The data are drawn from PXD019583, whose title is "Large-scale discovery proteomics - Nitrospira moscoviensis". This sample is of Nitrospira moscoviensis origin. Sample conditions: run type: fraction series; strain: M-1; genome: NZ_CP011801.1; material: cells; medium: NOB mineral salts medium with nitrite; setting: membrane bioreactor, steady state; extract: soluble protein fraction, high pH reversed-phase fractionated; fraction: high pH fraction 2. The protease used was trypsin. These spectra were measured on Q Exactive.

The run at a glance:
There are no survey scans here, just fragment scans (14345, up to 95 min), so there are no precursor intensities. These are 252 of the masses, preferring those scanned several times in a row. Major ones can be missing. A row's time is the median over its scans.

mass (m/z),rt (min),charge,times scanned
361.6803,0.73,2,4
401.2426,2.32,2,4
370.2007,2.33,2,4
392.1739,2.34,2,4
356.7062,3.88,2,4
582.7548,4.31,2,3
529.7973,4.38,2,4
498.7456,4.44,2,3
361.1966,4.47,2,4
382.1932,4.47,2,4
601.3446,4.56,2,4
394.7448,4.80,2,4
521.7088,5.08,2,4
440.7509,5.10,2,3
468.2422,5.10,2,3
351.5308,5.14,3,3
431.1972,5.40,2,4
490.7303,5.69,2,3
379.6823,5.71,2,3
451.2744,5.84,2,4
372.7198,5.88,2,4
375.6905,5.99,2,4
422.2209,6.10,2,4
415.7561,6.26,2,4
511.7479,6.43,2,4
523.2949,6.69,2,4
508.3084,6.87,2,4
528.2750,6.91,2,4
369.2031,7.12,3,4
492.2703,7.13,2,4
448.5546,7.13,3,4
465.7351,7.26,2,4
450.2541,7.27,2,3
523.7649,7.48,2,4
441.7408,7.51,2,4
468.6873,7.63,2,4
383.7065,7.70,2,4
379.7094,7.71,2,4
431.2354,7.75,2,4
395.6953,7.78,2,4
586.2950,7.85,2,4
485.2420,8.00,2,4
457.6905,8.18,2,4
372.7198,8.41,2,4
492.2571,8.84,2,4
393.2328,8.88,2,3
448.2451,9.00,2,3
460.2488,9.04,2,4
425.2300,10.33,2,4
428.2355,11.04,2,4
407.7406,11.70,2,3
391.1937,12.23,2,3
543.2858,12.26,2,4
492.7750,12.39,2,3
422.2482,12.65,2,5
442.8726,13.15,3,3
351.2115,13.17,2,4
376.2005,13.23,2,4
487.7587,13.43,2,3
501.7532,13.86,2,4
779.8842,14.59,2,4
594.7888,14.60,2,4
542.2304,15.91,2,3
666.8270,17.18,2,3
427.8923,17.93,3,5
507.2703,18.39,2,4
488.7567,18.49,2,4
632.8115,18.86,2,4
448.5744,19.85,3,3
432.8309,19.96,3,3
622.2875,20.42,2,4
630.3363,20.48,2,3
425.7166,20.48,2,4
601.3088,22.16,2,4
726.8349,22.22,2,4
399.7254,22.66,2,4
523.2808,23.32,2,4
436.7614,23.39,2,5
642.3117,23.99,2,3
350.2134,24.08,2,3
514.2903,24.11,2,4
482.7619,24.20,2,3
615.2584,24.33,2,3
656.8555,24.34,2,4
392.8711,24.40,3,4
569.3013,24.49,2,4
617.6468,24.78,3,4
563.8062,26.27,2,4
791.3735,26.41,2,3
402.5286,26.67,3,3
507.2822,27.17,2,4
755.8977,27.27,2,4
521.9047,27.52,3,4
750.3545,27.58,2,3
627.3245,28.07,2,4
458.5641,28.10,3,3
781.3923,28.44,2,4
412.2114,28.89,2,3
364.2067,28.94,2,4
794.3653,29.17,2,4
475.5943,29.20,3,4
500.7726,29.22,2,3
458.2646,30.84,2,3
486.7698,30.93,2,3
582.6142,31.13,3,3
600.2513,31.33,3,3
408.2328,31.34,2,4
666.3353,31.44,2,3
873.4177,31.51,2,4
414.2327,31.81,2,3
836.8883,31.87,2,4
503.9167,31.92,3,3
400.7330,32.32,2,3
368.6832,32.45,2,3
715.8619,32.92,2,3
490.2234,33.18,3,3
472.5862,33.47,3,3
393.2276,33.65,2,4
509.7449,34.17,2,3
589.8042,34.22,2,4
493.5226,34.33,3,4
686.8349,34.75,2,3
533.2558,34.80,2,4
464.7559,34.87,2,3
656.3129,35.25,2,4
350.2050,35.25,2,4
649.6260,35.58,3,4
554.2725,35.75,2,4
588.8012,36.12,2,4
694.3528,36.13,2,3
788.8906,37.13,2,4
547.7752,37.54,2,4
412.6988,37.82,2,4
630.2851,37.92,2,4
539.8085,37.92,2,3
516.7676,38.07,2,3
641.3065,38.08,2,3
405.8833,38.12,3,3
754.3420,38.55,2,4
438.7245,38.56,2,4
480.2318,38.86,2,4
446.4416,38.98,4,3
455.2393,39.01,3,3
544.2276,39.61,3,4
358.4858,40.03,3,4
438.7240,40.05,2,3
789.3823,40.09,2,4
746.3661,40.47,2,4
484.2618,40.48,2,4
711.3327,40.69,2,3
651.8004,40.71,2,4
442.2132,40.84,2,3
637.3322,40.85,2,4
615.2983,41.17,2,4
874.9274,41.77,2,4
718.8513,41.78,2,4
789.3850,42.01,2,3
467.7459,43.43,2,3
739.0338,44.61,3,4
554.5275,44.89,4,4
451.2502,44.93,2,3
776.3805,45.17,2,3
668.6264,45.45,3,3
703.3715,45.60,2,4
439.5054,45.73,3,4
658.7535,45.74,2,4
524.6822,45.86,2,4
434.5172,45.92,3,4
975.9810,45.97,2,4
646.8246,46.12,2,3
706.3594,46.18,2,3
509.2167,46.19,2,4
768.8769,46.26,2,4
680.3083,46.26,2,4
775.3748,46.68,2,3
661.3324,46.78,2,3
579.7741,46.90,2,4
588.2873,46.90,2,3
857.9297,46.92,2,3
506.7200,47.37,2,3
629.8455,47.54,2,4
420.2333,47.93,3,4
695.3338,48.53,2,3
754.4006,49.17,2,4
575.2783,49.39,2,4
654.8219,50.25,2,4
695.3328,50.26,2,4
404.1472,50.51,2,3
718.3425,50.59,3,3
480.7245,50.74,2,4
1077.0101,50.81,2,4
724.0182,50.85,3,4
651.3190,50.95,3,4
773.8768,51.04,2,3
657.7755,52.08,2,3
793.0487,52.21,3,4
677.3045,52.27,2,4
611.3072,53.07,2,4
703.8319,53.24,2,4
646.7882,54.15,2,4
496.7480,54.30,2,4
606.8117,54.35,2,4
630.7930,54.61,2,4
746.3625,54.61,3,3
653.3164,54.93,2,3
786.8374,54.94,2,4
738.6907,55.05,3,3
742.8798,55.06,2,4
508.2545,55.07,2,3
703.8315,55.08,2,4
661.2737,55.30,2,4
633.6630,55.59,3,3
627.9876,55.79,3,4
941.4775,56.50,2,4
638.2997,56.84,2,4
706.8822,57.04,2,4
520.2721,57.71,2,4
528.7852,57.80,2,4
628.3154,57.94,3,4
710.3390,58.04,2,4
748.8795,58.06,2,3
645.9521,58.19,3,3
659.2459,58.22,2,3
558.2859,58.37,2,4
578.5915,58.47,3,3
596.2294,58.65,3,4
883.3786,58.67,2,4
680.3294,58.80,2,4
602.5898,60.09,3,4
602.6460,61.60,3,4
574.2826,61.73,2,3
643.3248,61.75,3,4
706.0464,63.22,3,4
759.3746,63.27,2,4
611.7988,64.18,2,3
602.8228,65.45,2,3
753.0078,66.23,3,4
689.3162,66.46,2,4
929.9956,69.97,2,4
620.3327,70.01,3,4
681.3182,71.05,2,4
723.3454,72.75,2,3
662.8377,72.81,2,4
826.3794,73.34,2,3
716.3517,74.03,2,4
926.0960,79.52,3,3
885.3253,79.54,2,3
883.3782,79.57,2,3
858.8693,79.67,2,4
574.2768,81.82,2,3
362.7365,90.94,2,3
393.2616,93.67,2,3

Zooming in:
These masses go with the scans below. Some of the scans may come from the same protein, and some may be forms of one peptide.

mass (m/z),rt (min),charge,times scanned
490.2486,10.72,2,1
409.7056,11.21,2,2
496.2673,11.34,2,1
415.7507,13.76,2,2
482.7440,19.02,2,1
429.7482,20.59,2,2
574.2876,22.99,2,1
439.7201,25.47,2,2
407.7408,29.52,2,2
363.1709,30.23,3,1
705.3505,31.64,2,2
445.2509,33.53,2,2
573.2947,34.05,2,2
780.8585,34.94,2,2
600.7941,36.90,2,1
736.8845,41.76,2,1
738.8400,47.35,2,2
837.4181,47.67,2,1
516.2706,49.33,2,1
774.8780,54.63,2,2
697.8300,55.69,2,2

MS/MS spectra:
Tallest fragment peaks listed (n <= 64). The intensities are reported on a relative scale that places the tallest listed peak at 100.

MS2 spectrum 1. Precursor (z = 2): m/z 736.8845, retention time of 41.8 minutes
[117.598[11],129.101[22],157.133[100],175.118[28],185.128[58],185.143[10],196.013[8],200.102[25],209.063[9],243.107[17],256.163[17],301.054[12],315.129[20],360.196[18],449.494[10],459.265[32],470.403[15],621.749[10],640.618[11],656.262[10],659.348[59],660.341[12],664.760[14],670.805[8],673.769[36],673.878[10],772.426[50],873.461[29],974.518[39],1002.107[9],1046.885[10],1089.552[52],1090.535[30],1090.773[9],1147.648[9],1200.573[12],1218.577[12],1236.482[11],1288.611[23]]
Putative peptide: AIAQDTTIAEVGQR, probability 0.99
Fragment assignments:
  175.12 y1+
  360.20 y3+
  459.27 y4+
  659.35 y6+
  772.43 y7+
  873.46 y8+
  974.52 y9+
  1089.55 y10+
  185.13 b2+
  256.16 b3+
  1200.57 y11-NH3+
  157.13 a2+
  200.10 internal AQ
  315.13 internal AQD

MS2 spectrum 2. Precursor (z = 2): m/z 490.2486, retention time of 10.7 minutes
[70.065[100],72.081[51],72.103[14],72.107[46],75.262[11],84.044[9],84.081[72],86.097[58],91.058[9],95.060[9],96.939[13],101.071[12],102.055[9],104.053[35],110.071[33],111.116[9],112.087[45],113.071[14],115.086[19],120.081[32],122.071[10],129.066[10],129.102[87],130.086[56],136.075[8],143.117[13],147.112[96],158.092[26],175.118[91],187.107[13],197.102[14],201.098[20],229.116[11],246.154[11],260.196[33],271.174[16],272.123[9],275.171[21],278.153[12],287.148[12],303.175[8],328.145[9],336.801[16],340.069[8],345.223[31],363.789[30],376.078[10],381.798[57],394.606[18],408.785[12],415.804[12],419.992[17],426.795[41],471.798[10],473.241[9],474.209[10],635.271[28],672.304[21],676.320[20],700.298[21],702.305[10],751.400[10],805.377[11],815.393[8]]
Putative peptide: FRSEDVAR, probability 0.95
Fragment assignments:
  175.12 y1+
  246.15 y2+
  345.22 y3+
  676.32 y6+
  635.27 b5+
  805.38 b7+
  158.09 y1-NH3+
  815.39 y7-NH3+
  287.15 b2-NH3+
  72.08 Imm-V
  84.04 Imm-E-H2O
  102.06 Imm-E
  112.09 Imm-R-NH3
  120.08 Imm-F

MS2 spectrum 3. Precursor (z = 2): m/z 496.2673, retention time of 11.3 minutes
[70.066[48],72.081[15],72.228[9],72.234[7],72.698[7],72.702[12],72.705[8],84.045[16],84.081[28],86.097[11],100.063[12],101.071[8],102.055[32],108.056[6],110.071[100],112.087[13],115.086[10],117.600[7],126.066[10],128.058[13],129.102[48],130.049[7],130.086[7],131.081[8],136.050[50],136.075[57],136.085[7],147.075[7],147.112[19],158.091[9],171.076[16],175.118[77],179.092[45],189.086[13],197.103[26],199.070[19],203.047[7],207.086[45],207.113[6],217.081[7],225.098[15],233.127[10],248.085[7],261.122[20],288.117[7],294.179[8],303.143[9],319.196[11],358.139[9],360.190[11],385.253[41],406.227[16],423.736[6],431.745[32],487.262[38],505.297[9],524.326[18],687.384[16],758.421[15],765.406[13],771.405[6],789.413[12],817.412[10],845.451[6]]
Putative peptide: ESAYRPIR, probability 0.60
Fragment assignments:
  175.12 y1+
  385.25 y3+
  431.75 y7++
  217.08 b2+
  288.12 b3+
  817.41 b7+
  158.09 y1-NH3+
  524.33 y4-NH3+
  687.38 y5-NH3+
  758.42 y6-NH3+
  845.45 y7-NH3+
  199.07 b2-H2O+
  102.06 a1+
  189.09 a2+
  487.26 precursor-H2O++
  70.07 Imm-P
  84.05 Imm-E-H2O
  86.10 Imm-L/I
  112.09 Imm-R-NH3
  136.08 Imm-Y

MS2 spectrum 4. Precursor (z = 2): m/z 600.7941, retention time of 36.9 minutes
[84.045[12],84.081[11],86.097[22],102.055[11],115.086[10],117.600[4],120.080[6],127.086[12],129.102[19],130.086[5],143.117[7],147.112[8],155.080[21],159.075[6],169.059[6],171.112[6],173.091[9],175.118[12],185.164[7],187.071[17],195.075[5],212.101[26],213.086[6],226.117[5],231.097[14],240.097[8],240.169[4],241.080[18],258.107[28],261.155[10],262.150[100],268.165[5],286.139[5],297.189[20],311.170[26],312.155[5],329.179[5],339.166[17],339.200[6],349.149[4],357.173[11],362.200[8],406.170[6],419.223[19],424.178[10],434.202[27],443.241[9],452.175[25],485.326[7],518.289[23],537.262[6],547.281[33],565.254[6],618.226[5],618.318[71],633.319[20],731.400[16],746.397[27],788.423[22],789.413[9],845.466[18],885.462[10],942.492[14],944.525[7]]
Putative peptide: EEGPGLAIGDSR, probability 0.99
Fragment assignments:
  175.12 y1+
  262.15 y2+
  434.20 y4+
  547.28 y5+
  618.32 y6+
  731.40 y7+
  788.42 y8+
  443.24 y9++
  942.49 y10+
  241.08 b2-H2O+
  452.18 b5-H2O+
  565.25 b6-H2O+
  102.06 a1+
  231.10 a2+
  127.09 internal GP-CO
  143.12 internal GL-CO
  155.08 internal GP
  171.11 internal GL
  212.10 internal GPG
  268.17 internal PGL
  286.14 internal IGD
  339.20 internal PGLA
  84.05 Imm-E-H2O
  86.10 Imm-L/I
Apparently also in the isolation window: EGAVVIDVGTNK, 2+, precursor 601.32. Ions: y1+ 147.11, b2+ 187.07, b3+ 258.11, y2+ 261.16, b4+ 357.17, y3+ 362.20, y4+ 419.22, y5+ 518.29, y6+ 633.32, y7+ 746.40, y8+ 845.47

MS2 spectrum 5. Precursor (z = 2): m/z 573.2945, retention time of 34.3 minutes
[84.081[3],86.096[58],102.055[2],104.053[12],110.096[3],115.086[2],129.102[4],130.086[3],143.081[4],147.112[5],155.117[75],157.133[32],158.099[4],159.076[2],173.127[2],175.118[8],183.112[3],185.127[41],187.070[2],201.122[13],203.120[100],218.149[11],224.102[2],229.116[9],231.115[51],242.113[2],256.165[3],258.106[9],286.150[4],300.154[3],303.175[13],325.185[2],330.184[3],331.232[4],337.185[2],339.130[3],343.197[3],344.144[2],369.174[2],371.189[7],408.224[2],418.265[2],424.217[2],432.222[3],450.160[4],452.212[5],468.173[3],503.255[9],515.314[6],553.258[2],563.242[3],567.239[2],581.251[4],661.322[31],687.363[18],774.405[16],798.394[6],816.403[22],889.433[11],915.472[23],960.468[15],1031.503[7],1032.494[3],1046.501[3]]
Putative peptide: VMVEDGPSIAK, probability 0.99
Fragment assignments:
  147.11 y1+
  218.15 y2+
  331.23 y3+
  418.27 y4+
  515.31 y5+
  687.36 y7+
  816.40 y8+
  915.47 y9+
  1046.50 y10+
  231.12 b2+
  330.18 b3+
  129.10 y1-H2O+
  130.09 y1-NH3+
  201.12 y2-NH3+
  798.39 y8-H2O+
  203.12 a2+
  157.13 internal IA-CO
  185.13 internal IA
  224.10 internal GPS-H2O
  229.12 internal VE
  242.11 internal GPS
  344.14 internal VED
  84.08 Imm-K-NH3
  86.10 Imm-L/I
  102.06 Imm-E
  104.05 Imm-M

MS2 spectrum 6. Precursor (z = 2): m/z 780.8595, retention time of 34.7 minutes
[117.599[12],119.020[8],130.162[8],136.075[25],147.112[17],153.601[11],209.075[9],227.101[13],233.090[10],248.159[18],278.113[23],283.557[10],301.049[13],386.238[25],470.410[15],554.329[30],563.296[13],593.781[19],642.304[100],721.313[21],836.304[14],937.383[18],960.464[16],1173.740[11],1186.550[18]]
Putative peptide: YNPPEGGPADTDVTK, probability 0.90
Fragment assignments:
  147.11 y1+
  248.16 y2+
  563.30 y5+
  960.46 y10+
  1186.55 y12+
  593.78 y12++
  642.30 y13++
  278.11 b2+
  227.10 internal PE
  136.08 Imm-Y

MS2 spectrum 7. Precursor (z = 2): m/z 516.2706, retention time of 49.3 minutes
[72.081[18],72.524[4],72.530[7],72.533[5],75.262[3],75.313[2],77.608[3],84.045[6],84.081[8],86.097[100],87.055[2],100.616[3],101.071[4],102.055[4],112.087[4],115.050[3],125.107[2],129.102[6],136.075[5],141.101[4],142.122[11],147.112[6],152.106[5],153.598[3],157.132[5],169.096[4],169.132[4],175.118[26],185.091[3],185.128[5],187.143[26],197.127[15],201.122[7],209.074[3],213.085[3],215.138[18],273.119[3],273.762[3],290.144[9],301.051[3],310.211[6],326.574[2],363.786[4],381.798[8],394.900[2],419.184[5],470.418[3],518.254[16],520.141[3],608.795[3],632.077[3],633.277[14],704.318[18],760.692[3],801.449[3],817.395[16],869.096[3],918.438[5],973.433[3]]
Putative peptide: LTLADVEDR, probability 0.99
Fragment assignments:
  175.12 y1+
  290.14 y2+
  419.18 y3+
  518.25 y4+
  633.28 y5+
  704.32 y6+
  817.40 y7+
  918.44 y8+
  215.14 b2+
  273.12 y2-NH3+
  197.13 b2-H2O+
  310.21 b3-H2O+
  187.14 a2+
  157.13 internal LA-CO
  185.13 internal LA
  72.08 Imm-V
  84.05 Imm-E-H2O
  86.10 Imm-L/I
  102.06 Imm-E
  112.09 Imm-R-NH3

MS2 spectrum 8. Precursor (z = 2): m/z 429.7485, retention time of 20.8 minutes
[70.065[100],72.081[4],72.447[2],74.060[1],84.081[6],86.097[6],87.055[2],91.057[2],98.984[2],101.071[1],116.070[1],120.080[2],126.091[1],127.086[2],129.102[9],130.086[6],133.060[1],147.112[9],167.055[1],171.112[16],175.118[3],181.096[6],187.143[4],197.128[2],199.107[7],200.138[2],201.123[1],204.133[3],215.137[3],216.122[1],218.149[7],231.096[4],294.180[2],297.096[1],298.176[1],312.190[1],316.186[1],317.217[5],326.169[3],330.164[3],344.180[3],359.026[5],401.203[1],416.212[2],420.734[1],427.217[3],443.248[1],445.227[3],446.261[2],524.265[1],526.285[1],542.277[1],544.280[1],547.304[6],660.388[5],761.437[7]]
Putative peptide: PTLTEVAK, probability 0.99
Fragment assignments:
  147.11 y1+
  218.15 y2+
  317.22 y3+
  446.26 y4+
  547.30 y5+
  660.39 y6+
  761.44 y7+
  199.11 b2+
  312.19 b3+
  542.28 b5+
  129.10 y1-H2O+
  130.09 y1-NH3+
  200.14 y2-H2O+
  201.12 y2-NH3+
  181.10 b2-H2O+
  294.18 b3-H2O+
  524.27 b5-H2O+
  171.11 a2+
  187.14 internal TL-CO
  197.13 internal TL-H2O
  215.14 internal TL
  231.10 internal TE
  298.18 internal TLT-H2O
  316.19 internal TLT
  326.17 internal LTE-H2O
  330.16 internal TEV
  344.18 internal LTE
  401.20 internal TEVA
  443.25 internal LTEV
  445.23 internal TLTE
  70.07 Imm-P
  72.08 Imm-V
  74.06 Imm-T
  84.08 Imm-K-NH3
  86.10 Imm-L/I

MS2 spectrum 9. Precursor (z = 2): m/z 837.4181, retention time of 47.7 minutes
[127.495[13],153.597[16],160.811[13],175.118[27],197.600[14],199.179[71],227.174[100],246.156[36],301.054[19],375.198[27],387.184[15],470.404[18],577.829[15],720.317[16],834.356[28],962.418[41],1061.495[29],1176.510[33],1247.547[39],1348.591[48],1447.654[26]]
Putative peptide: ILVTADVQNTEDEAR, probability 0.99
Fragment assignments:
  175.12 y1+
  246.16 y2+
  375.20 y3+
  720.32 y6+
  834.36 y7+
  962.42 y8+
  1061.50 y9+
  1176.51 y10+
  1247.55 y11+
  1348.59 y12+
  1447.65 y13+
  227.17 b2+
  199.18 a2+
  387.18 internal VTAD

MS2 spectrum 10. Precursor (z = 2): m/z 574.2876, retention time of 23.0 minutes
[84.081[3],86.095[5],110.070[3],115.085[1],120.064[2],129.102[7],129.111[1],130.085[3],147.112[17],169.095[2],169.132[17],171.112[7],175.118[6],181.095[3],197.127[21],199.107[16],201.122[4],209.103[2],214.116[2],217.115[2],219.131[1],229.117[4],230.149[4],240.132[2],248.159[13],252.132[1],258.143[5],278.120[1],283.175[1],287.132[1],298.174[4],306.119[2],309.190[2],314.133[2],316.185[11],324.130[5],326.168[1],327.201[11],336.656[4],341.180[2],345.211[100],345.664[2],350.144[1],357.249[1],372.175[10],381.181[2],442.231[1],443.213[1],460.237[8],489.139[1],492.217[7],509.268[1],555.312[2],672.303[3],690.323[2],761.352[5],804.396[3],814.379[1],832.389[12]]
Putative peptide: HADPAPTAAPVT, probability 0.99
Fragment assignments:
  120.06 y1+
  219.13 y2+
  316.19 y3+
  209.10 b2+
  324.13 b3+
  492.22 b5+
  690.32 b7+
  345.66 b7++
  761.35 b8+
  381.18 b8++
  832.39 b9+
  201.12 y2-H2O+
  298.17 y3-H2O+
  306.12 b3-H2O+
  672.30 b7-H2O+
  336.66 b7-H2O++
  372.18 b8-H2O++
  814.38 b9-H2O+
  804.40 a9+
  240.13 internal AAP
  341.18 internal APTA
  509.27 internal PAPTAA
  110.07 Imm-H

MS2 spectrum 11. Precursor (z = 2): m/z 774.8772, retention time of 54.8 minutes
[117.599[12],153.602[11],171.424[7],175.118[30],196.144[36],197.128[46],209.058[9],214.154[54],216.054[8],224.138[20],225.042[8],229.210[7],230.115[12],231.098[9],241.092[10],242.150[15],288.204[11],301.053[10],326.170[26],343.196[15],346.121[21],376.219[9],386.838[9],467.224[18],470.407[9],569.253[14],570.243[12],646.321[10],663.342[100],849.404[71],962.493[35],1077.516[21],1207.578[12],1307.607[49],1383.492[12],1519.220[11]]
Putative peptide: QLTEDLGEPVYER, probability 0.99
Fragment assignments:
  175.12 y1+
  467.22 y3+
  663.34 y5+
  849.40 y7+
  962.49 y8+
  1077.52 y9+
  1307.61 y11+
  242.15 b2+
  343.20 b3+
  646.32 y5-NH3+
  224.14 b2-H2O+
  326.17 b3-NH3+
  569.25 b5-H2O+
  570.24 b5-NH3+
  214.15 a2+
  197.13 internal PV
  231.10 internal TE
  346.12 internal TED

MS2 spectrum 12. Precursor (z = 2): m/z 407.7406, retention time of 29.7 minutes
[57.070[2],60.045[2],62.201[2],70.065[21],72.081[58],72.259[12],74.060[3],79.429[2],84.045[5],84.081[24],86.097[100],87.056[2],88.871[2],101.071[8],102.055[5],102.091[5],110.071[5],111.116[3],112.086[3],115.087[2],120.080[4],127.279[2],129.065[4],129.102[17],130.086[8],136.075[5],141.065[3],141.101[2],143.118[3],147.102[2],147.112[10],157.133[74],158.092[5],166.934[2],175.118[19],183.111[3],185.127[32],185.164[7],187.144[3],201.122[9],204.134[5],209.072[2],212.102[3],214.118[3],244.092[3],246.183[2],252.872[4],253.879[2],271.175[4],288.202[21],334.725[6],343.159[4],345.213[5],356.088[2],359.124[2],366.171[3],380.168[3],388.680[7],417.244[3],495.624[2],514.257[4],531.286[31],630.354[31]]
Putative peptide: ALVNELR, probability 0.99
Fragment assignments:
  175.12 y1+
  288.20 y2+
  417.24 y3+
  531.29 y4+
  630.35 y5+
  185.13 b2+
  158.09 y1-NH3+
  271.18 y2-NH3+
  514.26 y4-NH3+
  157.13 a2+
  214.12 internal VN
  244.09 internal NE
  343.16 internal VNE
  72.08 Imm-V
  84.05 Imm-E-H2O
  86.10 Imm-L/I
  87.06 Imm-N
  102.06 Imm-E
  112.09 Imm-R-NH3

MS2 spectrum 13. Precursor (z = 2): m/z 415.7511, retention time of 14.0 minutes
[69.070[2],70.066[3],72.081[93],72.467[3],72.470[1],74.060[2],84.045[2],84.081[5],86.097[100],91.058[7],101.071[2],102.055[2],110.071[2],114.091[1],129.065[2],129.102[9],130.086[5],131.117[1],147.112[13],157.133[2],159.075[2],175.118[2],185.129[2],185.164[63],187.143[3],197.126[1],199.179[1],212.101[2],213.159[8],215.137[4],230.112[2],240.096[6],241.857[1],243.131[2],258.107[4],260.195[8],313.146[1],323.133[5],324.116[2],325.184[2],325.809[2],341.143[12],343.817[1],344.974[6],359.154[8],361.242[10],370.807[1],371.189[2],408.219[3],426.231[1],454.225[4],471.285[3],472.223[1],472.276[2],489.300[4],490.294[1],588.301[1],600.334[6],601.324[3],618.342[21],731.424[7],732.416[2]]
Putative peptide: VIEQTIK, probability 0.99
Fragment assignments:
  147.11 y1+
  260.20 y2+
  361.24 y3+
  489.30 y4+
  618.34 y5+
  731.42 y6+
  213.16 b2+
  129.10 y1-H2O+
  130.09 y1-NH3+
  471.29 y4-H2O+
  472.28 y4-NH3+
  600.33 y5-H2O+
  185.16 a2+
  187.14 internal TI-CO
  197.13 internal TI-H2O
  212.10 internal QT-H2O
  215.14 internal TI
  230.11 internal QT
  240.10 internal EQ-H2O
  243.13 internal IE
  258.11 internal EQ
  341.14 internal EQT-H2O
  359.15 internal EQT
  371.19 internal IEQ
  72.08 Imm-V
  74.06 Imm-T
  84.05 Imm-E-H2O
  84.08 Imm-K-NH3
  86.10 Imm-L/I
  101.07 Imm-Q
  102.06 Imm-E

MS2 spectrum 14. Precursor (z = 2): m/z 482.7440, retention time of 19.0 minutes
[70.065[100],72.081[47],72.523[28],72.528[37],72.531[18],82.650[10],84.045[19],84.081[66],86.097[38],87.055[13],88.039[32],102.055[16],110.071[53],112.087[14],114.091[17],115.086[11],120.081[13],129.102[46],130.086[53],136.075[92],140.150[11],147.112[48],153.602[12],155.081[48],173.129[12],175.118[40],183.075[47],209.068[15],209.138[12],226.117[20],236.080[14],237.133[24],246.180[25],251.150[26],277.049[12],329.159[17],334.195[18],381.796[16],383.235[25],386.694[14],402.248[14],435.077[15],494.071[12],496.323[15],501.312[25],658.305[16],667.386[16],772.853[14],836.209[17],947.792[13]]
Putative peptide: [Gln->pyro-Glu]-QADGNLHVK, probability 0.99
Fragment assignments:
  147.11 y1+
  246.18 y2+
  383.24 y3+
  496.32 y4+
  667.39 y6+
  334.20 y6++
  183.08 b2+
  129.10 y1-H2O+
  130.09 y1-NH3+
  84.05 a1+
  155.08 a2+
  72.08 Imm-V
  84.08 Imm-K-NH3
  86.10 Imm-L/I
  87.06 Imm-N
  88.04 Imm-D
  110.07 Imm-H

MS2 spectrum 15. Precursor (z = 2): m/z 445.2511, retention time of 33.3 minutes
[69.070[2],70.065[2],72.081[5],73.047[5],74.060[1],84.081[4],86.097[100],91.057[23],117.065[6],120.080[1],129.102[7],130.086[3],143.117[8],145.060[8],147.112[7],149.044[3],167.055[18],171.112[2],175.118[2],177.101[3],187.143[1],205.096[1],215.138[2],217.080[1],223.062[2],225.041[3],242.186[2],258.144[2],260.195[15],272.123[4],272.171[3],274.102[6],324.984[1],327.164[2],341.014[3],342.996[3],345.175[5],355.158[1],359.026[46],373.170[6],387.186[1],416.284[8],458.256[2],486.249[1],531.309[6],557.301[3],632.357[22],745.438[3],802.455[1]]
Putative peptide: SGITDGVLK, probability 0.99
Fragment assignments:
  147.11 y1+
  260.20 y2+
  416.28 y4+
  531.31 y5+
  632.36 y6+
  745.44 y7+
  802.46 y8+
  145.06 b2+
  258.14 b3+
  129.10 y1-H2O+
  130.09 y1-NH3+
  242.19 y2-H2O+
  117.07 a2+
  143.12 internal GI-CO
  171.11 internal GI
  187.14 internal IT-CO
  215.14 internal IT
  217.08 internal TD
  272.12 internal DGV
  274.10 internal TDG
  373.17 internal TDGV
  387.19 internal GITD
  72.08 Imm-V
  74.06 Imm-T
  84.08 Imm-K-NH3
  86.10 Imm-L/I

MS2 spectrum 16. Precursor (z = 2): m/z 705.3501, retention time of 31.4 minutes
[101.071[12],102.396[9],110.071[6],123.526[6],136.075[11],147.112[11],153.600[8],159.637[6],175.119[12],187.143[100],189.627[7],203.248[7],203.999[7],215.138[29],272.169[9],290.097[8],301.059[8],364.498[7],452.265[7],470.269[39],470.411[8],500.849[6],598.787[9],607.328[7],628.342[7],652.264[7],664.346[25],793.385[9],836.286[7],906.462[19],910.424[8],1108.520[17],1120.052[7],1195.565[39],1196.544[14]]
Putative peptide: TLSSDLEGHPTPR, probability 0.99
Fragment assignments:
  175.12 y1+
  272.17 y2+
  470.27 y4+
  607.33 y5+
  664.35 y6+
  793.39 y7+
  906.46 y8+
  1108.52 y10+
  1195.57 y11+
  215.14 b2+
  452.27 y4-H2O+
  187.14 a2+
  290.10 internal SSD
  110.07 Imm-H

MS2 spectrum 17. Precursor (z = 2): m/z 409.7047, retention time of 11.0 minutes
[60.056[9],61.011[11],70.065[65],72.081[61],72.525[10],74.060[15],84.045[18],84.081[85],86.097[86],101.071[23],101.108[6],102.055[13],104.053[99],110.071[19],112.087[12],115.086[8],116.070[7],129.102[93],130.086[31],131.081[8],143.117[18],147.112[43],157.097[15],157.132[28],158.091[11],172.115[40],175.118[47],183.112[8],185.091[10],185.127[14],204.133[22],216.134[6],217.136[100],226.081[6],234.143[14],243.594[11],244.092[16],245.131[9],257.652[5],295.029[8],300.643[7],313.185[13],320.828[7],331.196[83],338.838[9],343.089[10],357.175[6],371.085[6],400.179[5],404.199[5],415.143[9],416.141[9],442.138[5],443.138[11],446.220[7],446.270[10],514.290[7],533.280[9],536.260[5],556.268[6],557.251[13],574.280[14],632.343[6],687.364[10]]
Putative peptide: MLQDPSK, probability 0.99
Fragment assignments:
  147.11 y1+
  234.14 y2+
  331.20 y3+
  446.22 y4+
  574.28 y5+
  687.36 y6+
  245.13 b2+
  129.10 y1-H2O+
  130.09 y1-NH3+
  216.13 y2-H2O+
  313.19 y3-H2O+
  556.27 y5-H2O+
  557.25 y5-NH3+
  217.14 a2+
  157.10 internal PS-CO
  185.09 internal PS
  244.09 internal QD
  357.18 internal LQD
  70.07 Imm-P
  84.05 Imm-Q-NH3
  84.08 Imm-K-NH3
  86.10 Imm-L/I
  101.07 Imm-Q
  101.11 Imm-K
  104.05 Imm-M

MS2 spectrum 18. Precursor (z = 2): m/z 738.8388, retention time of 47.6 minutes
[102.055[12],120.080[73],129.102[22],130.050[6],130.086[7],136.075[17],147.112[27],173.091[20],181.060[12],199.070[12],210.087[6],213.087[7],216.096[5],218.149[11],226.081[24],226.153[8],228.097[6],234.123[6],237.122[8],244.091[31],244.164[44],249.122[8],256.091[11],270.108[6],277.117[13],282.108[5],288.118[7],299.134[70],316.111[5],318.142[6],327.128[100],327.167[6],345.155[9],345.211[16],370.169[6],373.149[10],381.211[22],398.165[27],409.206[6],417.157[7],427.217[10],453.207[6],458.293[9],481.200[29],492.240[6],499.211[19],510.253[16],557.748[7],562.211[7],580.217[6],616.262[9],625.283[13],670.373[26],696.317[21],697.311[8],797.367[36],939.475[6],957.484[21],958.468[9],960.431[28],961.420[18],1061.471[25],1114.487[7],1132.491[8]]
Putative peptide: ENFEGTEPDLTPK, probability 0.90
Fragment assignments:
  147.11 y1+
  244.16 y2+
  345.21 y3+
  458.29 y4+
  670.37 y6+
  957.48 y9+
  244.09 b2+
  129.10 y1-H2O+
  130.09 y1-NH3+
  226.15 y2-H2O+
  939.48 y9-H2O+
  226.08 b2-H2O+
  373.15 b3-H2O+
  102.06 a1+
  216.10 a2+
  270.11 internal EGT-H2O
  288.12 internal EGT
  417.16 internal EGTE
  427.22 internal PDLT
  120.08 Imm-F
Apparently also in the isolation window: QSGAATYTADEYAK, 2+, precursor 738.34. Ions: y2+ 218.15, y3+ 381.21, y4+ 510.25, y5+ 625.28, y6+ 696.32, y7+ 797.37, y8+ 960.43, y9+ 1061.47

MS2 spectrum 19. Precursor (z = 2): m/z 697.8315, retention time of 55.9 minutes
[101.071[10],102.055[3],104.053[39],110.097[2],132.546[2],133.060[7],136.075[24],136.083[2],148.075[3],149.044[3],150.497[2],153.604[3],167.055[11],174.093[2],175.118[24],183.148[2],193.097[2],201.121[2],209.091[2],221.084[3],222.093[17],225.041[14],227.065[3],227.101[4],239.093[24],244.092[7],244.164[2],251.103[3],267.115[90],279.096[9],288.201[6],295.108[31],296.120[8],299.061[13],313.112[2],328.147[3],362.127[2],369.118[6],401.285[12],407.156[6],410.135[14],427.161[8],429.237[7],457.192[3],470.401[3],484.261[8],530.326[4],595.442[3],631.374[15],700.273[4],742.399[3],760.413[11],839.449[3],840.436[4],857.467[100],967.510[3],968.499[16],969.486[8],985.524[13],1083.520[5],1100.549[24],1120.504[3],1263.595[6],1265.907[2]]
Putative peptide: MYDQPETELLR, probability 0.99
Fragment assignments:
  175.12 y1+
  288.20 y2+
  401.29 y3+
  530.33 y4+
  631.37 y5+
  760.41 y6+
  857.47 y7+
  429.24 y7++
  985.52 y8+
  1100.55 y9+
  295.11 b2+
  410.14 b3+
  742.40 y6-H2O+
  839.45 y7-H2O+
  840.44 y7-NH3+
  967.51 y8-H2O+
  968.50 y8-NH3+
  484.26 y8-H2O++
  1083.52 y9-NH3+
  267.12 a2+
  209.09 internal PE-H2O
  227.10 internal PE
  244.09 internal DQ
  251.10 internal YD-CO
  279.10 internal YD
  328.15 internal PET
  407.16 internal YDQ
  457.19 internal PETE
  101.07 Imm-Q
  102.06 Imm-E
  104.05 Imm-M
  136.08 Imm-Y

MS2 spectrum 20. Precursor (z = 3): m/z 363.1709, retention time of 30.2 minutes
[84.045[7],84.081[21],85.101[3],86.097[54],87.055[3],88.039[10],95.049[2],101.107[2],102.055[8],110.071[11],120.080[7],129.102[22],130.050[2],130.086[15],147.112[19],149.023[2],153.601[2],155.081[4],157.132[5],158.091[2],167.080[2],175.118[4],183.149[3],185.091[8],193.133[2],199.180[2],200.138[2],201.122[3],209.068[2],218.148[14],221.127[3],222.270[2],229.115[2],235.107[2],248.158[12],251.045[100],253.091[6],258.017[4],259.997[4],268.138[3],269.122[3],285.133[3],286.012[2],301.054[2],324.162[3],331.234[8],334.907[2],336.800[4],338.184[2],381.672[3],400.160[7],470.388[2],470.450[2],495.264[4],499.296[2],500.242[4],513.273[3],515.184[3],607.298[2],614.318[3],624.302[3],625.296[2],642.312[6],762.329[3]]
Putative peptide: DPLDFHDTK, probability 0.99
Fragment assignments:
  147.11 y1+
  248.16 y2+
  500.24 y4+
  324.16 y5++
  762.33 y6+
  381.67 y6++
  129.10 y1-H2O+
  130.09 y1-NH3+
  88.04 a1+
  185.09 a2+
  400.16 internal DFH
  515.18 internal DFHD
  84.08 Imm-K-NH3
  86.10 Imm-L/I
  101.11 Imm-K
  110.07 Imm-H
  120.08 Imm-F

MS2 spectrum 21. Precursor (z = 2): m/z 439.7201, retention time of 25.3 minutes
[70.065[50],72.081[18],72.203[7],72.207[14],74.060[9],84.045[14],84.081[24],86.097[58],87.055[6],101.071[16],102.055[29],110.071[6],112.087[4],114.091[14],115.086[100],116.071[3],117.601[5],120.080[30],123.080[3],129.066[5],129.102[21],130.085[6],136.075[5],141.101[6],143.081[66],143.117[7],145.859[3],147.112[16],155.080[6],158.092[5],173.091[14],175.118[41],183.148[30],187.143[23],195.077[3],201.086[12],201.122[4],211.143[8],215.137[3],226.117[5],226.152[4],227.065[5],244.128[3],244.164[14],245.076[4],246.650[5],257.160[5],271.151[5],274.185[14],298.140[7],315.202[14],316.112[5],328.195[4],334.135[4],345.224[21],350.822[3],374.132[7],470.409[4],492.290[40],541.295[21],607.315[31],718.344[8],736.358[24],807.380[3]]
Putative peptide: AAEDFAVR, probability 0.99
Fragment assignments:
  175.12 y1+
  274.19 y2+
  345.22 y3+
  492.29 y4+
  246.65 y4++
  607.32 y5+
  736.36 y6+
  143.08 b2+
  158.09 y1-NH3+
  257.16 y2-NH3+
  328.20 y3-NH3+
  718.34 y6-H2O+
  115.09 a2+
  244.13 a3+
  173.09 internal AE-CO
  201.09 internal AE
  227.07 internal ED-H2O
  245.08 internal ED
  316.11 internal AED
  334.14 internal DFA
  72.08 Imm-V
  84.05 Imm-E-H2O
  102.06 Imm-E
  112.09 Imm-R-NH3
  120.08 Imm-F

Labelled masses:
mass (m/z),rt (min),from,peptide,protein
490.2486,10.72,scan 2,FRSEDVAR,Response regulatory domain-containing protein (A0A0K2GH57)
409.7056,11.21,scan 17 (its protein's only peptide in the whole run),MLQDPSK,Uncharacterized protein (A0A0K2G8L4) (rests on one peptide)
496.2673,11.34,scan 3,ESAYRPIR (uncertain),"sdhA or nadB, if the peptide is right"
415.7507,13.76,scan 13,VIEQTIK,accD
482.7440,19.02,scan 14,[Gln->pyro-Glu]-QADGNLHVK,sdhA or nadB
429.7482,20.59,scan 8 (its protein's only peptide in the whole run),PTLTEVAK,Putative isocitrate dehydrogenase (NADP) (A0A0K2GEJ0) (rests on one peptide)
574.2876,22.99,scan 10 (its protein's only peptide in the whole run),HADPAPTAAPVT,Lipoprotein (A0A0K2GAC5) (rests on one peptide)
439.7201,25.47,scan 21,AAEDFAVR,DUF218 domain-containing protein (A0A0K2GIF6)
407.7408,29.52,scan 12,ALVNELR,murD
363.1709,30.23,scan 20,DPLDFHDTK,accD
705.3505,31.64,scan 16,TLSSDLEGHPTPR,Tktl
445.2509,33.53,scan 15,SGITDGVLK,fkpA
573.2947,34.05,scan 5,VMVEDGPSIAK,sdhA or nadB
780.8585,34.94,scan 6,YNPPEGGPADTDVTK,pgm
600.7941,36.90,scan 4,EEGPGLAIGDSR,malQ
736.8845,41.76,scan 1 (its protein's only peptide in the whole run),AIAQDTTIAEVGQR,CBS domain-containing protein (A0A0K2G9D0) (rests on one peptide)
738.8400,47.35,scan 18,ENFEGTEPDLTPK,malQ
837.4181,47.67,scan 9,ILVTADVQNTEDEAR,DUF218 domain-containing protein (A0A0K2GIF6)
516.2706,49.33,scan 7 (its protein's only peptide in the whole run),LTLADVEDR,Putative 4'-phosphopantetheinyl transferase HetI (A0A0K2GD50) (rests on one peptide)
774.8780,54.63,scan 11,QLTEDLGEPVYER,pgm
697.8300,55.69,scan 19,MYDQPETELLR,malQ

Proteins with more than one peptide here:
- Scans 4, 18 and 19: 3 peptides of 4-alpha-glucanotransferase (malQ, A0A0K2G9G5). These scans cover residues 1-11, 118-129 and 320-332 of its 749 residues.
- Scans 5 and 14: 2 peptides of Succinate dehydrogenase/fumarate reductase, flavoprotein subunit (sdhA or nadB, A0A0K2G833). These scans cover residues 162-172 and 184-192 of its 527 residues. Scan 3 may belong here too.
- Scans 6 and 11: 2 peptides of Phosphoglucomutase (pgm, A0A0K2GD12). These scans cover residues 157-171 and 436-448 of its 547 residues.
- Scans 9 and 21: 2 peptides of DUF218 domain-containing protein (NITMOv2_4013, A0A0K2GIF6). These scans cover residues 56-63 and 151-165 of its 253 residues.
- Scans 13 and 20: 2 peptides of Acetyl-coenzyme A carboxylase carboxyl transferase subunit beta (accD, A0A0K2GA92). These scans cover residues 82-90 and 233-239 of its 278 residues.